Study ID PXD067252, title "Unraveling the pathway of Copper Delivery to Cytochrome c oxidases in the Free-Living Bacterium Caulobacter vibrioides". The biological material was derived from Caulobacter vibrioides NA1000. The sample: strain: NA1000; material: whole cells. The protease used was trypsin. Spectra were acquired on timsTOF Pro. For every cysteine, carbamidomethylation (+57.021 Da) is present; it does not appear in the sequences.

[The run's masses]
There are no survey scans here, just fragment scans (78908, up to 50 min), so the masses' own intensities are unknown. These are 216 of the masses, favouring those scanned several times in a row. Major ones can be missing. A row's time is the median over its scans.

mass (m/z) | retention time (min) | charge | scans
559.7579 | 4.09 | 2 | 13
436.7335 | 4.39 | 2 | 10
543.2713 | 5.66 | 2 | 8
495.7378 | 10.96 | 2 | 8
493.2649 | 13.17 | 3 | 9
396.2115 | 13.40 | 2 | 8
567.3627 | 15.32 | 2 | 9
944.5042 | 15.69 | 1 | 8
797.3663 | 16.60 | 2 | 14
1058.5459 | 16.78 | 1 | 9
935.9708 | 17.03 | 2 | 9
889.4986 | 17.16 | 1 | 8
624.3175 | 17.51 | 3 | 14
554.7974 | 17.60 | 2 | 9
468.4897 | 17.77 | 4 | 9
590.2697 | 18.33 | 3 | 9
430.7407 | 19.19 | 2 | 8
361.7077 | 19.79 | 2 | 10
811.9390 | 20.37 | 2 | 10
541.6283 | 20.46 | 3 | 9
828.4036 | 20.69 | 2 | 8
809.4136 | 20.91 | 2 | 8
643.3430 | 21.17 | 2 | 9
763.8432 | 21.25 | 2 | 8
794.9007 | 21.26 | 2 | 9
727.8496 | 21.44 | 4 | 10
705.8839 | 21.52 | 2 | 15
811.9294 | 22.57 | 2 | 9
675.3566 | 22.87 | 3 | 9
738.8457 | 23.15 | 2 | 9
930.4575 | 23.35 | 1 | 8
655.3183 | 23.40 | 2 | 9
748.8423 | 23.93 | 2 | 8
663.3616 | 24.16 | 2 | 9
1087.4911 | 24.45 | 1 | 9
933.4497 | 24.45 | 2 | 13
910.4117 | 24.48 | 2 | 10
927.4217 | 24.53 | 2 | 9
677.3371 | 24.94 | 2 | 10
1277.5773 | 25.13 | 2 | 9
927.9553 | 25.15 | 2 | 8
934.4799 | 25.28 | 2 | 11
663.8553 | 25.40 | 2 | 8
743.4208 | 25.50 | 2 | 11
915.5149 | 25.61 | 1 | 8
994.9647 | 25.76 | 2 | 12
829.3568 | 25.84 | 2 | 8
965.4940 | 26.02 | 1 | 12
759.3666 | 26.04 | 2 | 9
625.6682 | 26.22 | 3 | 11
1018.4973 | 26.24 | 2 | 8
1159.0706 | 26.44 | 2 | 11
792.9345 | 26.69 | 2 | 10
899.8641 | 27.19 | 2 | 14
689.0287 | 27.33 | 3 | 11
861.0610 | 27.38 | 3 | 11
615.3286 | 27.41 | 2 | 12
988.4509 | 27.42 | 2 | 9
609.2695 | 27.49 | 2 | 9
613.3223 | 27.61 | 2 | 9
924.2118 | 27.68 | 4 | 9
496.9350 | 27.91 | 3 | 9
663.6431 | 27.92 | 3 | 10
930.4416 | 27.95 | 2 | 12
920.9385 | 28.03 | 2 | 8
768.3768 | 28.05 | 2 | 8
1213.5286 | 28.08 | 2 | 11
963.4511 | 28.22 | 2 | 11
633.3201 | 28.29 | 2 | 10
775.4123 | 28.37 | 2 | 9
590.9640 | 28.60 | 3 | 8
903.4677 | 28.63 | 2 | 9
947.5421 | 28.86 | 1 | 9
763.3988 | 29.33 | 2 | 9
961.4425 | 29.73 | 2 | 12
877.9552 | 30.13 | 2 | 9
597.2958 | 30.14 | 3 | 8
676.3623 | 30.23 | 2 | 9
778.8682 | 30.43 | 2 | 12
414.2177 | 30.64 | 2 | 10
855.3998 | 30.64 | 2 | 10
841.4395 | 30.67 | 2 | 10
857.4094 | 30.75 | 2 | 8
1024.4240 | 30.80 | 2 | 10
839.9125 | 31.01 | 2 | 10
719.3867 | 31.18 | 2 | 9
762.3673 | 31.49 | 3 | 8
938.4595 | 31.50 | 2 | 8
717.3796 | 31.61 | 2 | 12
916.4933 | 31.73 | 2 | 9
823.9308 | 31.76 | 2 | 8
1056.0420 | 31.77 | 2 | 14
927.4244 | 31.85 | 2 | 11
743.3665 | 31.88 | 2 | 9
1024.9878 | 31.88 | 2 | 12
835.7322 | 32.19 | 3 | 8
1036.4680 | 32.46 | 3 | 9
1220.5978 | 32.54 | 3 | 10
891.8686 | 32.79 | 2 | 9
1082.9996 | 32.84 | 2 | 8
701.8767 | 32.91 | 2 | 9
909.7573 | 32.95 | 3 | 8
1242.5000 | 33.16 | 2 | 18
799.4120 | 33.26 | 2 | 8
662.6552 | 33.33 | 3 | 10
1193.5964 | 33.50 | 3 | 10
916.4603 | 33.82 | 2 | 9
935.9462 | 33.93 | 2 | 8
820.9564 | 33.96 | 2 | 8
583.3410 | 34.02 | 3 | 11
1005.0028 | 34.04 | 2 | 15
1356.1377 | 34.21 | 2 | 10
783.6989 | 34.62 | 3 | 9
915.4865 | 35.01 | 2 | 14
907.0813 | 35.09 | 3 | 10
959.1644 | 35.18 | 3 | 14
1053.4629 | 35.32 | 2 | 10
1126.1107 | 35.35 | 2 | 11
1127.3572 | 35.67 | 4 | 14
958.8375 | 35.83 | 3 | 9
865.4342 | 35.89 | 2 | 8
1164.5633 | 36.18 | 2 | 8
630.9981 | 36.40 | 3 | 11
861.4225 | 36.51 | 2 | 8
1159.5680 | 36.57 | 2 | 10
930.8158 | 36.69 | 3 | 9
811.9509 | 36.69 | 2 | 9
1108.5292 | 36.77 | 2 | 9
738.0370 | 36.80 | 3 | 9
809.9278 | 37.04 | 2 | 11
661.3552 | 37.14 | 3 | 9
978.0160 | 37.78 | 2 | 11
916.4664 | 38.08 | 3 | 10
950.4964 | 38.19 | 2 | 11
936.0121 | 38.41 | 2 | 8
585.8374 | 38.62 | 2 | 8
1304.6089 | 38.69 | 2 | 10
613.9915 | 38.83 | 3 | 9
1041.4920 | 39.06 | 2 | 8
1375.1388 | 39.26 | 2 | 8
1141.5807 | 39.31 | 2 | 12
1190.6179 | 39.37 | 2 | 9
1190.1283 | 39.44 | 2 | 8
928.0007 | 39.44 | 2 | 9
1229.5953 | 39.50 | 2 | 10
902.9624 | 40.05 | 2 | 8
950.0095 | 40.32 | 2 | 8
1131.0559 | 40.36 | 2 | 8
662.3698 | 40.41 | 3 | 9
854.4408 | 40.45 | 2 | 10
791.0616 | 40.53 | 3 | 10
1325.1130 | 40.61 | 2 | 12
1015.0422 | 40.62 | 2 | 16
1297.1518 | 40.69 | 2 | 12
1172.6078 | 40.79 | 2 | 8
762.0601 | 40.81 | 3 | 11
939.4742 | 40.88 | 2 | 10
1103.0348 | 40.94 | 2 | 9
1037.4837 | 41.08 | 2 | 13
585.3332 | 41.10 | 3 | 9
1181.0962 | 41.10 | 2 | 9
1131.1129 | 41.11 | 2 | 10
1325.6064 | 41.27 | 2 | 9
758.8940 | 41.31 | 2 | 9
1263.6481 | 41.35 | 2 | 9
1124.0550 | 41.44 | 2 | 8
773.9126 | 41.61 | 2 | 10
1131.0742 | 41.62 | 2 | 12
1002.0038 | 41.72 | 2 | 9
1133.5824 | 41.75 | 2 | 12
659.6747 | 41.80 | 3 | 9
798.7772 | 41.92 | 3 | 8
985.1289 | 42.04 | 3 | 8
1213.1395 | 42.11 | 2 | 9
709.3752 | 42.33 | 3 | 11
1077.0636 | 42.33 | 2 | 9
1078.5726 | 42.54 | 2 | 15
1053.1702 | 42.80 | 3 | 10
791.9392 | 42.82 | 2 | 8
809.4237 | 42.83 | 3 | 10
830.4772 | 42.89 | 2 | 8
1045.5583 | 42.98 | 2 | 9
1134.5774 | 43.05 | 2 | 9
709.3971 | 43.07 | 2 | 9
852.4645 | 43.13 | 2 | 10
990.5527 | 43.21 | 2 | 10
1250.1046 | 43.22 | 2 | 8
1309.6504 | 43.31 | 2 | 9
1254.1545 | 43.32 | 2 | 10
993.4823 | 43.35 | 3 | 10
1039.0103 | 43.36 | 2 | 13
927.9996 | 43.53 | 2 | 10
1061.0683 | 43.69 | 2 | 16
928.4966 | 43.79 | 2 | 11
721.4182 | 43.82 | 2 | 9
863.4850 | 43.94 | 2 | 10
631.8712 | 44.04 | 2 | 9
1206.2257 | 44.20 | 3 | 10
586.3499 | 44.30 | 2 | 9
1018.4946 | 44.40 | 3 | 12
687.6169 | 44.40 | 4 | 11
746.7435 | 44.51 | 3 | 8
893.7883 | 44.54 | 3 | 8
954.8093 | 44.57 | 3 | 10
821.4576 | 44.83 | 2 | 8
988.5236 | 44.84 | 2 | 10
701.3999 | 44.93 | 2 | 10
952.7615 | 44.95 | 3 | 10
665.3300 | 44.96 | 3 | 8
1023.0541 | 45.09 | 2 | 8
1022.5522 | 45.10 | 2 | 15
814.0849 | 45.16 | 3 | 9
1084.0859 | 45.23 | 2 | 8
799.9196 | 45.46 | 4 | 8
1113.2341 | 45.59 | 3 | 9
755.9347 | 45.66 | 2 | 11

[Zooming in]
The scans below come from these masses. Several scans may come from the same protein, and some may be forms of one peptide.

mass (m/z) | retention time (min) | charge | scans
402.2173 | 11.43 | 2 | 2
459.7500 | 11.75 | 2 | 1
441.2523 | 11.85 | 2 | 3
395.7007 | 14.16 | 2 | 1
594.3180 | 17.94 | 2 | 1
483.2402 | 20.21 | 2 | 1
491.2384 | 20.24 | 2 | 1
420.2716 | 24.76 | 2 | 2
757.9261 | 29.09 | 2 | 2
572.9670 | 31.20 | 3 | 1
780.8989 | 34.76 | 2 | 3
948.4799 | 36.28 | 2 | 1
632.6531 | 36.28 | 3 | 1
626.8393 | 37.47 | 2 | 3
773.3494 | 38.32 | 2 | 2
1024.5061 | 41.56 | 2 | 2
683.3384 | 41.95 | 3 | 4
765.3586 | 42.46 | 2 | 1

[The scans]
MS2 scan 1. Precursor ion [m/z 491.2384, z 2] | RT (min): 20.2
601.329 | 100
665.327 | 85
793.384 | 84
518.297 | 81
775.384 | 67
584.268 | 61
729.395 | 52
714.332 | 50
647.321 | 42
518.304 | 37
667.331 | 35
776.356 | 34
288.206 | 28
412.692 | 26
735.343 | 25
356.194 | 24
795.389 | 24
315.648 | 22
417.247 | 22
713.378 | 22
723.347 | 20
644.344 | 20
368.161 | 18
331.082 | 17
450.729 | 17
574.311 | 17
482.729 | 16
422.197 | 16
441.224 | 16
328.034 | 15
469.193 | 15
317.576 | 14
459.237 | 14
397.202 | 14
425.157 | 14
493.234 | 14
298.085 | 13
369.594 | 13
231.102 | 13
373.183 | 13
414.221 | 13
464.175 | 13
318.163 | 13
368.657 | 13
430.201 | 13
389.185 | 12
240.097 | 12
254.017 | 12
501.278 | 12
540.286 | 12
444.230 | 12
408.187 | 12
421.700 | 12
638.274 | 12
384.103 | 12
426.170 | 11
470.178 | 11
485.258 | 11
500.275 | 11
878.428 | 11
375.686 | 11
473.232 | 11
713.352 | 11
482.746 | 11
Assignment: STQM(ox)TELR 99%
From: PspA/IM30 family regulatory protein (CCNA_02447, A0A0H3CC43)
Assignments:
- 601.329: y5-CH4SO
- 665.327: y5
- 793.384: y6
- 518.297: y4
- 775.384: y6-H2O
- 729.395: y6-CH4SO
- 647.321: y5-H2O
- 776.356: y6-NH3
- 288.206: y2
- 417.247: y3
- 482.729: prec-NH3²⁺
- 459.237: prec-CH4SO²⁺
- 397.202: y6²⁺
- 464.175: b4
- 500.275: y4-H2O

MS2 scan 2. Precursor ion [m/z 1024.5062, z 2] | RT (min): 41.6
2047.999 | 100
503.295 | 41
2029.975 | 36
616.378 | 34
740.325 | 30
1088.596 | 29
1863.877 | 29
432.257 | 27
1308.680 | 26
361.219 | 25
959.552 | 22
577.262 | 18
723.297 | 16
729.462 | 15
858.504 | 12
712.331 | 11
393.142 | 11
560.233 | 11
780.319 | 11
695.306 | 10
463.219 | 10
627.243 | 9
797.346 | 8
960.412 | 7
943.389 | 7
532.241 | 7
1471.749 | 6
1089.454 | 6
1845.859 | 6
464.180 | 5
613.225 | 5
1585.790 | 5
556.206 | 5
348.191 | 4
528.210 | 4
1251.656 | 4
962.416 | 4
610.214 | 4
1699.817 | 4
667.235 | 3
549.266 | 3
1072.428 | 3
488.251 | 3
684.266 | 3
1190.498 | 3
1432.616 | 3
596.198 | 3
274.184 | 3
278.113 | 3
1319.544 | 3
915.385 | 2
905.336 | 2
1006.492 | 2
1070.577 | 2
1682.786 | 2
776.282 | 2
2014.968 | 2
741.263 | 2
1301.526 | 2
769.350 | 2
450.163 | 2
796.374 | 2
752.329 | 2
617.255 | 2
Assignment: AIYDNYGYETEILAASVR 99%
From: Probable transaldolase (tal, B8H6D3)
Assignments:
- 2047.999: prec
- 503.295: y5
- 616.378: y6
- 740.325: b6
- 1088.596: y10
- 1863.877: y16
- 432.257: y4
- 1308.680: y12
- 361.219: y3
- 959.552: y9
- 577.262: b5
- 723.297: b6-NH3
- 729.462: y7
- 858.504: y8
- 712.331: a6
- 393.142: internal YDN
- 560.233: b5-NH3
- 780.319: b7-NH3
- 463.219: b4
- 797.346: b7
- 960.412: b8
- 943.389: b8-NH3
- 1471.749: y13
- 1089.454: b9
- 1845.859: y16-H2O
- 1585.790: y14
- 556.206: internal YDNY
- 348.191: b3
- 1251.656: y11
- 549.266: a5
- 1072.428: b9-NH3
- 1190.498: b10
- 1432.616: b12
- 278.113: internal NY
- 1319.544: b11
- 1070.577: y10-H2O
- 1301.526: b11-H2O
- 769.350: a7
- 450.163: internal DNYG

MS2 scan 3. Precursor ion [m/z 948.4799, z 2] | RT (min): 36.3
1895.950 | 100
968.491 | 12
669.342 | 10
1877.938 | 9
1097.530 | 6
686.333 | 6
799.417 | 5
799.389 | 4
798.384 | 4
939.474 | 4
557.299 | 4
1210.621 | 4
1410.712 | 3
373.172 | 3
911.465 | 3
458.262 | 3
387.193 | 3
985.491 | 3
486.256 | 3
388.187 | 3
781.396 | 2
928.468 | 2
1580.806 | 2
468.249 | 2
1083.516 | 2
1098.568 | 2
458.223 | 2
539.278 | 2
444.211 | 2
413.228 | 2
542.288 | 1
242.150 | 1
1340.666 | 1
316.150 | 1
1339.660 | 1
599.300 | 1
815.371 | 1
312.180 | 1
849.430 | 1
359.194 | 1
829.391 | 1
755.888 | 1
Assignment: LSDAVAELEGIEGAQTHR 99%
From: LytTr DNA-binding domain protein (CCNA_00333, A0A0H3C5M7)
Assignments:
- 1895.950: prec
- 968.491: y9
- 669.342: y6
- 1097.530: y10
- 686.333: b7
- 799.417: b8
- 798.384: y7
- 939.474: prec-H2O²⁺
- 557.299: b6
- 1210.621: y11
- 1410.712: y13
- 373.172: internal SDAV
- 911.465: y8
- 458.262: a5
- 387.193: b4
- 985.491: b10
- 486.256: b5
- 781.396: b8-H2O
- 928.468: b9
- 1580.806: y15
- 468.249: b5-H2O
- 1098.568: b11
- 539.278: b6-H2O
- 413.228: y3
- 242.150: internal AVA
- 1340.666: y12+i
- 316.150: b3
- 1339.660: y12
- 312.180: y2
- 359.194: a4

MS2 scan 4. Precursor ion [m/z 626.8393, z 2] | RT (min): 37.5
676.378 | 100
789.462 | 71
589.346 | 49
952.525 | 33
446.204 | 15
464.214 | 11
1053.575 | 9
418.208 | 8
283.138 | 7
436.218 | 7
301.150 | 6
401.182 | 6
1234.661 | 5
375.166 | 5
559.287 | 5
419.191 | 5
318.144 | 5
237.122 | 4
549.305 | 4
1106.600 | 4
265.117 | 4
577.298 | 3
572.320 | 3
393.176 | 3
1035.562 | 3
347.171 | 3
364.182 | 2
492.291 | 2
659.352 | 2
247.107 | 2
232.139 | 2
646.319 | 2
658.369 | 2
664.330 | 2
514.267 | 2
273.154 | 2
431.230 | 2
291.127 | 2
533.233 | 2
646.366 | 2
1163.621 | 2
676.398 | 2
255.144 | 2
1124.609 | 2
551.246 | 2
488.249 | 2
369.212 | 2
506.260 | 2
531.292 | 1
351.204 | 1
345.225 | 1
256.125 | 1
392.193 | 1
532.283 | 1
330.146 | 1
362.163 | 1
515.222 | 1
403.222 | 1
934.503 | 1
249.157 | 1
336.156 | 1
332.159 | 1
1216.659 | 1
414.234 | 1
Assignment: AGATYISPFIGR 99%
From: Probable transaldolase (tal, B8H6D3)
Assignments:
- 676.378: y6
- 789.462: y7
- 589.346: y5
- 952.525: y8
- 446.204: b5-H2O
- 464.214: b5
- 1053.575: y9
- 283.138: b4-H2O
- 436.218: a5
- 301.150: b4
- 559.287: b6-H2O
- 318.144: internal ATY-H2O
- 237.122: internal TY-CO
- 549.305: a6
- 1106.600: y10-H2O
- 265.117: internal TY
- 577.298: b6
- 572.320: y5-NH3
- 393.176: internal GATY
- 1035.562: y9-H2O
- 492.291: y4
- 659.352: y6-NH3
- 247.107: internal TY-H2O
- 232.139: y2
- 646.319: b7-H2O
- 658.369: y6-H2O
- 664.330: b7
- 273.154: a4
- 1163.621: y11-H2O
- 1124.609: y10
- 345.225: y3
- 336.156: internal ATY
- 332.159: internal SPF

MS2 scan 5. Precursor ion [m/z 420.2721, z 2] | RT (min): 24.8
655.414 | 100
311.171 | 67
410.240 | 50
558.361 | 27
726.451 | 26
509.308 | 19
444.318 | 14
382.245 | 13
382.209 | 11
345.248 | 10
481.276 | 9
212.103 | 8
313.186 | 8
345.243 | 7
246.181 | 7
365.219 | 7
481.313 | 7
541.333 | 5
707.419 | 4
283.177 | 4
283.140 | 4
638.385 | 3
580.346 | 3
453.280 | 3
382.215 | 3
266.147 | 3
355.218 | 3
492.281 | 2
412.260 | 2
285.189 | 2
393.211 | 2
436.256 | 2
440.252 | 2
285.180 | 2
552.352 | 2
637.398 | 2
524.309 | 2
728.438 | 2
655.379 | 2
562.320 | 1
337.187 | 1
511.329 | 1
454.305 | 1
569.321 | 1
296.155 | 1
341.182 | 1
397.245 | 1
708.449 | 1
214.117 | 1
Assignment: IAPNVVVK 99%
From: Probable transaldolase (tal, B8H6D3)
Assignments:
- 655.414: y6
- 311.171: internal PNV
- 410.240: internal PNVV
- 558.361: y5
- 726.451: y7
- 509.308: internal PNVVV
- 444.318: y4
- 382.209: internal APNV
- 345.248: y3
- 212.103: internal PN
- 313.186: internal NVV
- 246.181: y2
- 541.333: y5-NH3
- 283.140: internal APN
- 638.385: y6-NH3
- 355.218: y7-NH3²⁺
- 214.117: internal NV

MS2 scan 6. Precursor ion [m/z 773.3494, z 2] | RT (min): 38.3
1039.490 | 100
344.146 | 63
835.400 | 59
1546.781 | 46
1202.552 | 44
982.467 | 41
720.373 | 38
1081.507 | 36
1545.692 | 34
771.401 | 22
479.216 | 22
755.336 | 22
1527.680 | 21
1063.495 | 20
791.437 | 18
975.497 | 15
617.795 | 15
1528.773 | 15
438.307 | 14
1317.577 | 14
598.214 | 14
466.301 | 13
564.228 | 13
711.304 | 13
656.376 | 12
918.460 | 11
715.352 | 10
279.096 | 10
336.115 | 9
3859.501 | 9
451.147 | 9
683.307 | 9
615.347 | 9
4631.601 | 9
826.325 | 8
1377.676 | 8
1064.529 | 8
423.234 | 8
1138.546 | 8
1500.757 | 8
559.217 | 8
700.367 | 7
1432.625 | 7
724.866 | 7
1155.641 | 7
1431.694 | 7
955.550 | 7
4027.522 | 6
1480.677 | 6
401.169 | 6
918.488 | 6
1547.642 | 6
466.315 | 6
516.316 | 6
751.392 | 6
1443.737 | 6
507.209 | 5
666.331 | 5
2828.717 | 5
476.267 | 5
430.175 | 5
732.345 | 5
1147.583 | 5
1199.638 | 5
Assignment: LDDYGFDGM(ox)DLIR 99%
From: Probable transaldolase (tal, B8H6D3)
Assignments:
- 1039.490: y9
- 344.146: b3
- 835.400: y7
- 1202.552: y10
- 982.467: y8
- 720.373: y6
- 1545.692: prec
- 771.401: y7-CH4SO
- 479.216: a4
- 975.497: y9-CH4SO
- 1317.577: y11
- 564.228: b5
- 711.304: b6
- 656.376: y6-CH4SO
- 279.096: internal DY
- 451.147: internal DDYG
- 683.307: a6
- 826.325: b7
- 516.316: y4
- 507.209: b4

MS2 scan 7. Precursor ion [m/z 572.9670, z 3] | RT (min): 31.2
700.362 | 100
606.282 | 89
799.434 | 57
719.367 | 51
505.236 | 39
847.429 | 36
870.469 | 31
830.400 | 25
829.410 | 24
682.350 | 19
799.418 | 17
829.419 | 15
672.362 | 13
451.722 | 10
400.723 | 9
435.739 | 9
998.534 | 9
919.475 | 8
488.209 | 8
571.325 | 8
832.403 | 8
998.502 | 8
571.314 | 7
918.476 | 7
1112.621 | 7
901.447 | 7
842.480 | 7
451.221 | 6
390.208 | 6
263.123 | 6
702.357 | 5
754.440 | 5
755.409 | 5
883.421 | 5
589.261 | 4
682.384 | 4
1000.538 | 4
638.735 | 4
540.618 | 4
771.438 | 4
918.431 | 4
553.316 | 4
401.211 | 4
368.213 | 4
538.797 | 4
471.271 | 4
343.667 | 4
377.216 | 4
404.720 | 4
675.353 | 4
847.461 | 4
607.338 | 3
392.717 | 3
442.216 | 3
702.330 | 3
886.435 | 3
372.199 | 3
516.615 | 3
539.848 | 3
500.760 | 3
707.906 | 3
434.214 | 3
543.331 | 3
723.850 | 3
Assignment: RALETEVAQLTDQSR 99%
From: PspA/IM30 family regulatory protein (CCNA_02447, A0A0H3CC43)
Assignments:
- 700.362: b6
- 606.282: y5
- 799.434: b7
- 719.367: y6
- 505.236: y4
- 847.429: y7
- 870.469: b8
- 830.400: y7-NH3
- 682.350: b6-H2O
- 829.419: y7-H2O
- 435.739: b8²⁺
- 998.534: b9
- 919.475: y8+i
- 488.209: y4-NH3
- 571.325: b5
- 918.476: y8
- 901.447: y8-NH3
- 842.480: a8
- 451.221: y8-NH3²⁺
- 390.208: y3
- 589.261: y5-NH3
- 771.438: a7
- 553.316: b5-H2O
- 702.330: y6-NH3
- 372.199: y3-H2O
- 500.760: y9-NH3²⁺

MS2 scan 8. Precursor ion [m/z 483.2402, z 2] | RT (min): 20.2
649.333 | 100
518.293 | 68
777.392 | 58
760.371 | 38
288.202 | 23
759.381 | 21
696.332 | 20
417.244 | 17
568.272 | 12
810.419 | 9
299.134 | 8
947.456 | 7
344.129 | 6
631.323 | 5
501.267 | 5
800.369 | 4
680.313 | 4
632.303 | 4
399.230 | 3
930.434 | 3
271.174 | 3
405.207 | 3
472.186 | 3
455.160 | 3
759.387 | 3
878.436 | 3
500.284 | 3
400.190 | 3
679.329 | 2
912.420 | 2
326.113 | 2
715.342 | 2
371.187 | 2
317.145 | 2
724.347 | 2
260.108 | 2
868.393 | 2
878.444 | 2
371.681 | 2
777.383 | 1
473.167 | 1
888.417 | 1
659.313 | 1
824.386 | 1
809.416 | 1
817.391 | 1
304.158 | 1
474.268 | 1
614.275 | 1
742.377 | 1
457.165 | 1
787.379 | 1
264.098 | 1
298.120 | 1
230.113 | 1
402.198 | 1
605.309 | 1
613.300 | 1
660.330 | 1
Compared with scan 1, this peptide measures about 16.00 Da lighter. Recurring here: that scan's y2, y3 and y4. Shifted by that mass: scan 1's y5 to 649.333, y6 to 777.392.
Assignment: STQMTELR 99%
From: PspA/IM30 family regulatory protein (CCNA_02447, A0A0H3CC43)
Assignments:
- 649.333: y5
- 518.293: y4
- 777.392: y6
- 760.371: y6-NH3
- 288.202: y2
- 759.381: y6-H2O
- 417.244: y3
- 299.134: b3-H2O
- 631.323: y5-H2O
- 501.267: y4-NH3
- 632.303: y5-NH3
- 271.174: y2-NH3
- 500.284: y4-H2O
- 317.145: b3
- 260.108: internal QM
- 878.444: y7
- 230.113: internal TQ
Probably co-isolated: GPIQYTER (2+), giving y3 405.207, y4 568.272, b6 660.330, y5 696.332, y6 809.416

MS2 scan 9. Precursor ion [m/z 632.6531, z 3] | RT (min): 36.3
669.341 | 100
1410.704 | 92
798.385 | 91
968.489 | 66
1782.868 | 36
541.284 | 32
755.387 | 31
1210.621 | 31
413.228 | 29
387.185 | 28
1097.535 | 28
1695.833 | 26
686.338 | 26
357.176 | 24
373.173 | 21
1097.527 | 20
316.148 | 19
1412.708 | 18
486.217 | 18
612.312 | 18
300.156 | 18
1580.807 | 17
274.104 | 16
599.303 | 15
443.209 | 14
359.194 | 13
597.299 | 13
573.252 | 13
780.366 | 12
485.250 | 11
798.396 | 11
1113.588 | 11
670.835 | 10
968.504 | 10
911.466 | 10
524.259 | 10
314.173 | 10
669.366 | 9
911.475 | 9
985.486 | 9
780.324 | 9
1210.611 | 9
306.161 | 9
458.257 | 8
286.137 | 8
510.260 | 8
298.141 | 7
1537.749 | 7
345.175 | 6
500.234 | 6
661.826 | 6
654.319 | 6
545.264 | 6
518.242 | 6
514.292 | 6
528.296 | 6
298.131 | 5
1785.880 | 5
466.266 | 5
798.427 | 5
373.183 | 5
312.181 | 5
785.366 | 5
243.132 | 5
The same neutral mass as scan 3, at another charge and at about the same time. Shared peaks include that scan's y6, y7, y8, y9, y10, y11, y13 and y15.
Assignment: LSDAVAELEGIEGAQTHR 99%
From: LytTr DNA-binding domain protein (CCNA_00333, A0A0H3C5M7)
Assignments:
- 669.341: y6
- 1410.704: y13
- 798.385: y7
- 968.489: y9
- 1782.868: y17
- 541.284: y4
- 755.387: y14²⁺
- 1210.621: y11
- 413.228: y3
- 387.185: b4
- 1097.535: y10
- 1695.833: y16
- 686.338: b7
- 357.176: internal DAVA
- 373.173: internal SDAV
- 316.148: b3
- 300.156: internal VAE
- 1580.807: y15
- 274.104: internal SDA
- 359.194: a4
- 597.299: y11-NH3²⁺
- 780.366: y7-H2O
- 911.466: y8
- 524.259: y4-NH3
- 314.173: internal AEL
- 985.486: b10
- 298.141: b3-H2O
- 661.826: y12-NH3²⁺
- 312.181: y2

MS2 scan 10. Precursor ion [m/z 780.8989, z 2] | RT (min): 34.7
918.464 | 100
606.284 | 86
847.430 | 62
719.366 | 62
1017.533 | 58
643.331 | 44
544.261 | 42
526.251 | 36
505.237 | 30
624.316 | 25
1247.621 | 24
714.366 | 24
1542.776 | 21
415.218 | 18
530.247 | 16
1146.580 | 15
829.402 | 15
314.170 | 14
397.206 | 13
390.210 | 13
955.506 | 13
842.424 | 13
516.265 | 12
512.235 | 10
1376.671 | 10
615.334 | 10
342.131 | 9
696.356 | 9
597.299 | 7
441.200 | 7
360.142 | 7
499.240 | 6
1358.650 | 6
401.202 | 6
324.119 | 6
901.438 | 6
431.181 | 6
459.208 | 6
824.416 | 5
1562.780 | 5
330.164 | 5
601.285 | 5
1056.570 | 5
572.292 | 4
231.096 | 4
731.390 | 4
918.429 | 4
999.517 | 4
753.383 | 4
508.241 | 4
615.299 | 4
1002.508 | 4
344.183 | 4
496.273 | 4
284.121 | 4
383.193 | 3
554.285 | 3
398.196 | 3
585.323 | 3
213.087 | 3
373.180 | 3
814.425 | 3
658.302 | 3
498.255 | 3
Compared with scan 7, this peptide measures about 156.10 Da lighter. Recurring here: that scan's y3, y4, y5, y6, y7 and y8. Shifted by that mass: scan 7's b6 to 544.261 (b5 here), b7 to 643.331 (b6 here), b8 to 714.366 (b7 here), b9 to 842.424 (b8 here).
Assignment: ALETEVAQLTDQSR 99%
From: PspA/IM30 family regulatory protein (CCNA_02447, A0A0H3CC43)
Assignments:
- 918.464: y8
- 606.284: y5
- 847.430: y7
- 719.366: y6
- 1017.533: y9
- 643.331: b6
- 544.261: b5
- 526.251: b5-H2O
- 505.237: y4
- 624.316: y11²⁺
- 1247.621: y11
- 714.366: b7
- 415.218: b4
- 1146.580: y10
- 314.170: b3
- 397.206: b4-H2O
- 390.210: y3
- 955.506: b9
- 842.424: b8
- 516.265: a5
- 1376.671: y12
- 615.334: a6
- 342.131: internal ETE-H2O
- 696.356: b7-H2O
- 360.142: internal ETE
- 1358.650: y12-H2O
- 401.202: internal TEVA
- 901.438: y8-NH3
- 459.208: internal ETEV
- 824.416: b8-H2O
- 330.164: internal TEV
- 1056.570: b10
- 231.096: internal ET
- 999.517: y9-H2O
- 344.183: internal LET
- 213.087: internal ET-H2O
- 373.180: y3-NH3
- 814.425: a8

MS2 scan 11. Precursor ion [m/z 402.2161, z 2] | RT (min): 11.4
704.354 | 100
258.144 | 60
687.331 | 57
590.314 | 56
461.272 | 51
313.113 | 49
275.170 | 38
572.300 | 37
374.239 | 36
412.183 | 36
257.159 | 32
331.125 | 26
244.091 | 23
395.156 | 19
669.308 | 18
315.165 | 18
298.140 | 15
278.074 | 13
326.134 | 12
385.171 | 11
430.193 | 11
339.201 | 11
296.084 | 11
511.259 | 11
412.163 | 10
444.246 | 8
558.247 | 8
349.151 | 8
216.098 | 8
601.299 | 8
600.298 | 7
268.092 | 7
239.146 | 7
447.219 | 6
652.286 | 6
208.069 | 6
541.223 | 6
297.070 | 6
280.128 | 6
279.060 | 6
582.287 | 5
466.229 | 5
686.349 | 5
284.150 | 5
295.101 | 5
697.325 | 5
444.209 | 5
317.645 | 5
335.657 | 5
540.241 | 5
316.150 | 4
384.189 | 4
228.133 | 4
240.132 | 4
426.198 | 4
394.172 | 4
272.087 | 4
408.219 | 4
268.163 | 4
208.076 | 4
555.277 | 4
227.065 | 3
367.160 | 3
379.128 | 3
Assignment: VNESVQK 99%
From: PspA/IM30 family regulatory protein (CCNA_02447, A0A0H3CC43)
Assignments:
- 704.354: y6
- 258.144: y2-NH3
- 687.331: y6-NH3
- 590.314: y5
- 461.272: y4
- 313.113: internal NES-H2O
- 275.170: y2
- 572.300: y5-H2O
- 374.239: y3
- 412.183: b4-H2O
- 257.159: y2-H2O
- 331.125: internal NES
- 244.091: internal NE
- 315.165: a3
- 298.140: internal ESV-H2O
- 326.134: b3-NH3
- 430.193: b4
- 444.246: y4-NH3
- 216.098: internal NE-CO
- 686.349: y6-H2O
- 444.209: internal ESVQ
- 316.150: internal ESV
- 228.133: internal VQ

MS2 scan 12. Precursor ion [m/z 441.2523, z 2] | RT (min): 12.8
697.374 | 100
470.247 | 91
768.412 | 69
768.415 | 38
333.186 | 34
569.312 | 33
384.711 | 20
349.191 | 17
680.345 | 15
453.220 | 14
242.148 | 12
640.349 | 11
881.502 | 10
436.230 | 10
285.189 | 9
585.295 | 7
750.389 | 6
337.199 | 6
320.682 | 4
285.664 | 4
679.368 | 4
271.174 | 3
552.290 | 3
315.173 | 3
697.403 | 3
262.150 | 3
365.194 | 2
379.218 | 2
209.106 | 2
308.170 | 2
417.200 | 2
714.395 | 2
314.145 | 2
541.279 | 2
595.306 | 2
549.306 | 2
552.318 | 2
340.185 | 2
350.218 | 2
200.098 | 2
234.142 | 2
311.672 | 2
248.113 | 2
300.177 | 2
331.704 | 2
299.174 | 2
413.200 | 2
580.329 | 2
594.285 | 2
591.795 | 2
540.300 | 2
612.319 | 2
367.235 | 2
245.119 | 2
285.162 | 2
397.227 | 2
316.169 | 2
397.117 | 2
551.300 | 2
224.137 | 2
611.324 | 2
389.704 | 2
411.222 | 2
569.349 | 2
Assignment: LAGAVHASR 99%
From: LytTr DNA-binding domain protein (CCNA_00333, A0A0H3C5M7)
Assignments:
- 697.374: y7
- 470.247: y4
- 768.412: y8
- 333.186: y3
- 569.312: y5
- 384.711: y8²⁺
- 349.191: y7²⁺
- 680.345: y7-NH3
- 453.220: y4-NH3
- 242.148: b3
- 640.349: y6
- 750.389: y8-H2O
- 320.682: y6²⁺
- 679.368: y7-H2O
- 552.290: y5-NH3
- 315.173: y3-H2O
- 262.150: y2
- 365.194: internal GAVH
- 308.170: internal AVH
- 549.306: b6
- 340.185: y7-H2O²⁺
- 311.672: y6-H2O²⁺
- 299.174: internal AGAV
- 285.162: y5²⁺
- 551.300: y5-H2O
- 224.137: b3-H2O

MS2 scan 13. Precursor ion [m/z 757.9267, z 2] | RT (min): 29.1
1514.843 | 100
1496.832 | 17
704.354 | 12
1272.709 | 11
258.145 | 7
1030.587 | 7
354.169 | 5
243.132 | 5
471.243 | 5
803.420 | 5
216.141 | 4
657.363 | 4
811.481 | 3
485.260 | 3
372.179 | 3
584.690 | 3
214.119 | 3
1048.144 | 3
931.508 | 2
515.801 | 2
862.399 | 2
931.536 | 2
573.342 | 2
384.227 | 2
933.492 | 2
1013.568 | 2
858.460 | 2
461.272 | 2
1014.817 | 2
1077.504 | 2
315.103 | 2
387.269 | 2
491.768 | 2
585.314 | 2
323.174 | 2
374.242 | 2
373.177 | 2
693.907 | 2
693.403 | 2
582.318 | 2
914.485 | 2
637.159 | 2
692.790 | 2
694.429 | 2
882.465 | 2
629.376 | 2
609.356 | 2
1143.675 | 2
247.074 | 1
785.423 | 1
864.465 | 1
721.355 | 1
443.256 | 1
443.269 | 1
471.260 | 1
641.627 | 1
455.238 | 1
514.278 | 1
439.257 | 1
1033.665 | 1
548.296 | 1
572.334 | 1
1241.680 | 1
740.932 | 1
Relative to scan 11, this peptide measures about 711.42 Da heavier. Shared peaks include that scan's y3, y4 and y6.
Assignment: EIEIVKVNESVQK 99%
From: PspA/IM30 family regulatory protein (CCNA_02447, A0A0H3CC43)
Assignments:
- 1514.843: prec
- 704.354: y6
- 1272.709: y11
- 258.145: y2-NH3
- 1030.587: y9
- 354.169: b3-H2O
- 243.132: b2
- 803.420: y7
- 811.481: b7
- 485.260: b4
- 372.179: b3
- 931.508: y8
- 515.801: y9²⁺
- 1013.568: y9-NH3
- 461.272: y4
- 374.242: y3
- 693.907: y12²⁺+i
- 693.403: y12²⁺
- 914.485: y8-NH3
- 1143.675: y10
- 785.423: y7-H2O
- 443.256: y4-H2O
- 572.334: y10²⁺

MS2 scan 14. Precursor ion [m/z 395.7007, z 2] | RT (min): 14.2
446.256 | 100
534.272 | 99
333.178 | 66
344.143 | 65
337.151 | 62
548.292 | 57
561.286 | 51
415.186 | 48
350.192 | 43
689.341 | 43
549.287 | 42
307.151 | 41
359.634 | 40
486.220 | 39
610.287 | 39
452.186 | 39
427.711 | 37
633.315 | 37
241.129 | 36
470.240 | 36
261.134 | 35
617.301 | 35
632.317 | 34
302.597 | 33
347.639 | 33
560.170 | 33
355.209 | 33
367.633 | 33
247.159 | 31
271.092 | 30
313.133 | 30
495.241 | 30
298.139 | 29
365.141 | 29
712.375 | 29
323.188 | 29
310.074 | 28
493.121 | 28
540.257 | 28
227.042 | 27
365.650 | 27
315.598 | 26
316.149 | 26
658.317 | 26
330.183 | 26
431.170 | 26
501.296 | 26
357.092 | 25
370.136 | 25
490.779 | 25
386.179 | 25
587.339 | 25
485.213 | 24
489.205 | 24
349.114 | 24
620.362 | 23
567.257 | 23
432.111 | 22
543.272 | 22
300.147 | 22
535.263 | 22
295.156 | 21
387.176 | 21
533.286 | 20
Assignment: TGADLDAK 99%
From: PspA/IM30 family regulatory protein (CCNA_02447, A0A0H3CC43)
Assignments:
- 446.256: y4
- 333.178: y3
- 561.286: y5
- 689.341: y7
- 632.317: y6
- 316.149: y3-NH3
- 543.272: y5-H2O

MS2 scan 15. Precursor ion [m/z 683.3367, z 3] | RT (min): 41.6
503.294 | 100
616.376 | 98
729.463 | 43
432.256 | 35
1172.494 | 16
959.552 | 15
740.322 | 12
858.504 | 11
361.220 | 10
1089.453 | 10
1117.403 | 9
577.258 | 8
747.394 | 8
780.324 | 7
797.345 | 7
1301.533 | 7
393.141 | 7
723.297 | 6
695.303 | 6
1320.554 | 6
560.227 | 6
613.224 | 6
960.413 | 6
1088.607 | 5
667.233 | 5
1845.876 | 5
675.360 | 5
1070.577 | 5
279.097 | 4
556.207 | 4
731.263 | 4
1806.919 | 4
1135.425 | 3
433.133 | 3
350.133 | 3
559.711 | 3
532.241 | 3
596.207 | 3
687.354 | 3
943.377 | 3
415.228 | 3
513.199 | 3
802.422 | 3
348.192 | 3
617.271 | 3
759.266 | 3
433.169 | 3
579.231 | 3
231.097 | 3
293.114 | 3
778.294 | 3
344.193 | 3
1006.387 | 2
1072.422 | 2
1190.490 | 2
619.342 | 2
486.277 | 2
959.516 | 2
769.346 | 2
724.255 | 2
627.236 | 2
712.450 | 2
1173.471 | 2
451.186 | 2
The same neutral mass as scan 2, at another charge and at about the same time. The peaks in common include that scan's b10, y3, y4, y5, y6, y7, y8 and y9.
Assignment: AIYDNYGYETEILAASVR 99%
From: Probable transaldolase (tal, B8H6D3)
Assignments:
- 503.294: y5
- 616.376: y6
- 729.463: y7
- 432.256: y4
- 1172.494: b10-H2O
- 959.552: y9
- 740.322: b6
- 858.504: y8
- 361.220: y3
- 1089.453: b9
- 577.258: b5
- 780.324: b7-NH3
- 797.345: b7
- 1301.533: b11-H2O
- 393.141: internal YDN
- 723.297: b6-NH3
- 960.413: b8
- 1845.876: y16-H2O
- 1070.577: y10-H2O
- 279.097: internal YD
- 556.207: internal YDNY
- 350.133: internal GYE
- 943.377: b8-NH3
- 415.228: y4-NH3
- 513.199: internal YGYE
- 348.192: b3
- 231.097: internal ET
- 293.114: internal YE
- 344.193: y3-NH3
- 1072.422: b9-NH3
- 1190.490: b10
- 1173.471: b10-NH3

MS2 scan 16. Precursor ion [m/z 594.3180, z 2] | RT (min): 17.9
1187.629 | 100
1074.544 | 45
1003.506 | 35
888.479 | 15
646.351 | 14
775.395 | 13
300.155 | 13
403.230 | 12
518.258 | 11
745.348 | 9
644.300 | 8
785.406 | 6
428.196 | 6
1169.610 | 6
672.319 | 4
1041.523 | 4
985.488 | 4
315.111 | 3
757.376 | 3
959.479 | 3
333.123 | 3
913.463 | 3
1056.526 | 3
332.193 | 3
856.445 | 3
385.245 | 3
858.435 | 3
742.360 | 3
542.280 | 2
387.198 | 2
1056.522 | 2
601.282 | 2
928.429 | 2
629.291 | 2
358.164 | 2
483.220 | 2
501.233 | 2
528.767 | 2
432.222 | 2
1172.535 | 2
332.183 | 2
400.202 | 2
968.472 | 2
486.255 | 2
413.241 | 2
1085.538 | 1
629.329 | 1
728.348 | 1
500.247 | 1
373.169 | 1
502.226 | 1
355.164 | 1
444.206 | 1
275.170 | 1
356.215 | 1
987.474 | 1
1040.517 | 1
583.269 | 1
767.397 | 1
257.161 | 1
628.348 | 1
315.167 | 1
Assignment: IADLEKDAGQK 99%
From: PspA/IM30 family regulatory protein (CCNA_02447, A0A0H3CC43)
Assignments:
- 1187.629: prec
- 1074.544: y10
- 1003.506: y9
- 888.479: y8
- 646.351: y6
- 775.395: y7
- 300.155: b3
- 403.230: y4
- 518.258: y5
- 785.406: b7
- 1041.523: b10
- 985.488: y9-H2O
- 913.463: b9
- 1056.526: y10-H2O
- 332.193: y3
- 856.445: b8
- 385.245: a4
- 542.280: b5
- 358.164: internal DLE
- 501.233: y5-NH3
- 528.767: y10-H2O²⁺
- 486.255: internal DLEK
- 413.241: b4
- 629.329: y6-NH3
- 500.247: y5-H2O
- 373.169: internal EKD
- 355.164: internal EKD-H2O
- 444.206: internal EKDA
- 275.170: y2
- 767.397: b7-H2O
- 257.161: y2-H2O
- 628.348: y6-H2O
- 315.167: y3-NH3

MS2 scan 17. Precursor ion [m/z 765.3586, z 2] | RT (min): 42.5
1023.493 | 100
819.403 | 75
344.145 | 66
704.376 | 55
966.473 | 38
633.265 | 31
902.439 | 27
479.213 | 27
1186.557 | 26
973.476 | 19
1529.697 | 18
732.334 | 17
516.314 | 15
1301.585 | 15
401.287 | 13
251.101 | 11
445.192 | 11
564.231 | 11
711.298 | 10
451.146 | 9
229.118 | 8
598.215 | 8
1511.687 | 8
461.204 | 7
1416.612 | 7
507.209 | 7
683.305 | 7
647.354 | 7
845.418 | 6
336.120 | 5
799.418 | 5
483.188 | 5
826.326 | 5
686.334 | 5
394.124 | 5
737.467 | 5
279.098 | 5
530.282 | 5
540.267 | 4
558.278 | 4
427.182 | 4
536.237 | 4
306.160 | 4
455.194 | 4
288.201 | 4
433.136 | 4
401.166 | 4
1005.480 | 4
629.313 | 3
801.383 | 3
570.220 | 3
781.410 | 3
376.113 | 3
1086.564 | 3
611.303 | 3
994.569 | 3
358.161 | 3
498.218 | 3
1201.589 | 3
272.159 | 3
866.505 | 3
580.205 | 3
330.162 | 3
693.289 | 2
Relative to scan 6, the neutral mass is about 15.98 Da lighter. Shared peaks include scan 6's b3, b4, b5, b6, b7 and y4. Moved by the same mass: that scan's y6 to 704.376, y7 to 819.403, y8 to 966.473, y9 to 1023.493, y10 to 1186.557.
Assignment: LDDYGFDGMDLIR 90%
From: Probable transaldolase (tal, B8H6D3)
Assignments:
- 1023.493: y9
- 819.403: y7
- 344.145: b3
- 704.376: y6
- 966.473: y8
- 479.213: a4
- 1186.557: y10
- 1529.697: prec
- 516.314: y4
- 1301.585: y11
- 401.287: y3
- 251.101: internal DY-CO
- 564.231: b5
- 711.298: b6
- 451.146: internal DDYG
- 229.118: b2
- 1416.612: y12
- 507.209: b4
- 683.305: a6
- 647.354: y5
- 336.120: internal DYG
- 483.188: internal DYGF
- 826.326: b7
- 394.124: internal DDY
- 279.098: internal DY
- 536.237: a5
- 288.201: y2
- 1005.480: y9-H2O
- 693.289: b6-H2O
Probably co-isolated: SIEDLAGLVPDDMR (2+), giving y2 306.160, b4 445.192, b5 558.278, b6 629.313, y5 633.265, b7 686.334, y6 732.334, b8 799.418, y7 845.418, y8 902.439, y9 973.476, y10 1086.564, y11 1201.589

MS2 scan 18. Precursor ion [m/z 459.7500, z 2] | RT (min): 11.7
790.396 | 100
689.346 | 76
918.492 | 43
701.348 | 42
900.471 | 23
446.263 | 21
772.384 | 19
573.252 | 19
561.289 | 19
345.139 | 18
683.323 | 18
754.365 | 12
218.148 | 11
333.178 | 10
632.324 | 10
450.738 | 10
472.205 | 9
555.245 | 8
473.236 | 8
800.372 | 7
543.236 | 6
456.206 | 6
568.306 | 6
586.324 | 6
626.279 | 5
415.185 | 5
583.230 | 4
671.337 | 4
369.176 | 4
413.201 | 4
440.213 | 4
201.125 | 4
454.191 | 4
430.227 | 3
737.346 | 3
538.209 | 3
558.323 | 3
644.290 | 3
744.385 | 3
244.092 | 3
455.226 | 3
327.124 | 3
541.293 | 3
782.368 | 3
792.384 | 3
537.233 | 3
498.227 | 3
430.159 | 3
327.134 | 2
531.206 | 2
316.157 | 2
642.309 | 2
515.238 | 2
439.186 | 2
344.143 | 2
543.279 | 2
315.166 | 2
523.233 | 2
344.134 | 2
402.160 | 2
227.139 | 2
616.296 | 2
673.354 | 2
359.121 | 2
Compared with scan 14, this peptide measures about 128.10 Da heavier. Recurring here: that scan's y3, y4, y5, y6 and y7.
Assignment: KTGADLDAK 99%
From: PspA/IM30 family regulatory protein (CCNA_02447, A0A0H3CC43)
Assignments:
- 790.396: y8
- 689.346: y7
- 918.492: prec
- 701.348: b7
- 446.263: y4
- 772.384: b8
- 561.289: y5
- 345.139: internal TGAD
- 218.148: y2
- 333.178: y3
- 632.324: y6
- 450.738: prec-H2O²⁺
- 473.236: b5
- 456.206: b5-NH3
- 568.306: b6-H2O
- 586.324: b6
- 415.185: internal ADLD
- 671.337: y7-H2O
- 201.125: y2-NH3
- 558.323: a6
- 244.092: internal GAD
- 455.226: b5-H2O
- 344.143: internal DLD
- 543.279: y5-H2O
- 315.166: y3-H2O
- 673.354: a7

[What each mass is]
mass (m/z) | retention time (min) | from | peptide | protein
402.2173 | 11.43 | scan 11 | VNESVQK | PspA/IM30 family regulatory protein (A0A0H3CC43)
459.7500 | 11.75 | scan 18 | KTGADLDAK | PspA/IM30 family regulatory protein (A0A0H3CC43)
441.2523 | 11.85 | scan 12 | LAGAVHASR | LytTr DNA-binding domain protein (A0A0H3C5M7)
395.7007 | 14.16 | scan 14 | TGADLDAK | PspA/IM30 family regulatory protein (A0A0H3CC43)
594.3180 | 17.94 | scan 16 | IADLEKDAGQK | PspA/IM30 family regulatory protein (A0A0H3CC43)
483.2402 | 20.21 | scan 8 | STQMTELR | PspA/IM30 family regulatory protein (A0A0H3CC43)
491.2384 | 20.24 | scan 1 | STQM(ox)TELR | PspA/IM30 family regulatory protein (A0A0H3CC43)
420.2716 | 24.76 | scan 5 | IAPNVVVK | tal
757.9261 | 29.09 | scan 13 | EIEIVKVNESVQK | PspA/IM30 family regulatory protein (A0A0H3CC43)
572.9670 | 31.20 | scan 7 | RALETEVAQLTDQSR | PspA/IM30 family regulatory protein (A0A0H3CC43)
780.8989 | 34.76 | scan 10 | ALETEVAQLTDQSR | PspA/IM30 family regulatory protein (A0A0H3CC43)
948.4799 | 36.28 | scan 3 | LSDAVAELEGIEGAQTHR | LytTr DNA-binding domain protein (A0A0H3C5M7)
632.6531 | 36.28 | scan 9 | LSDAVAELEGIEGAQTHR | LytTr DNA-binding domain protein (A0A0H3C5M7)
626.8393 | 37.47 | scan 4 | AGATYISPFIGR | tal
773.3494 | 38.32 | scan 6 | LDDYGFDGM(ox)DLIR | tal
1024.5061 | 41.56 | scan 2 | AIYDNYGYETEILAASVR | tal
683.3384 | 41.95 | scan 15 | AIYDNYGYETEILAASVR | tal
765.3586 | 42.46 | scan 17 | LDDYGFDGMDLIR | tal

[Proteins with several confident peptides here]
- Scans 1, 7, 8, 10, 11, 13, 14, 16 and 18: 8 peptides of PspA/IM30 family regulatory protein (CCNA_02447, A0A0H3CC43). These scans cover residues 57-71, 96-114, 137-149 and 196-204 of its 252 residues.
- Scans 2, 4, 5, 6, 15 and 17: 4 peptides of Probable transaldolase (tal, B8H6D3). These scans cover residues 76-83, 121-145 and 149-166 of its 217 residues.
- Scans 3, 9 and 12: 2 peptides of LytTr DNA-binding domain protein (CCNA_00333, A0A0H3C5M7). These scans cover residues 21-29 and 213-230 of its 275 residues.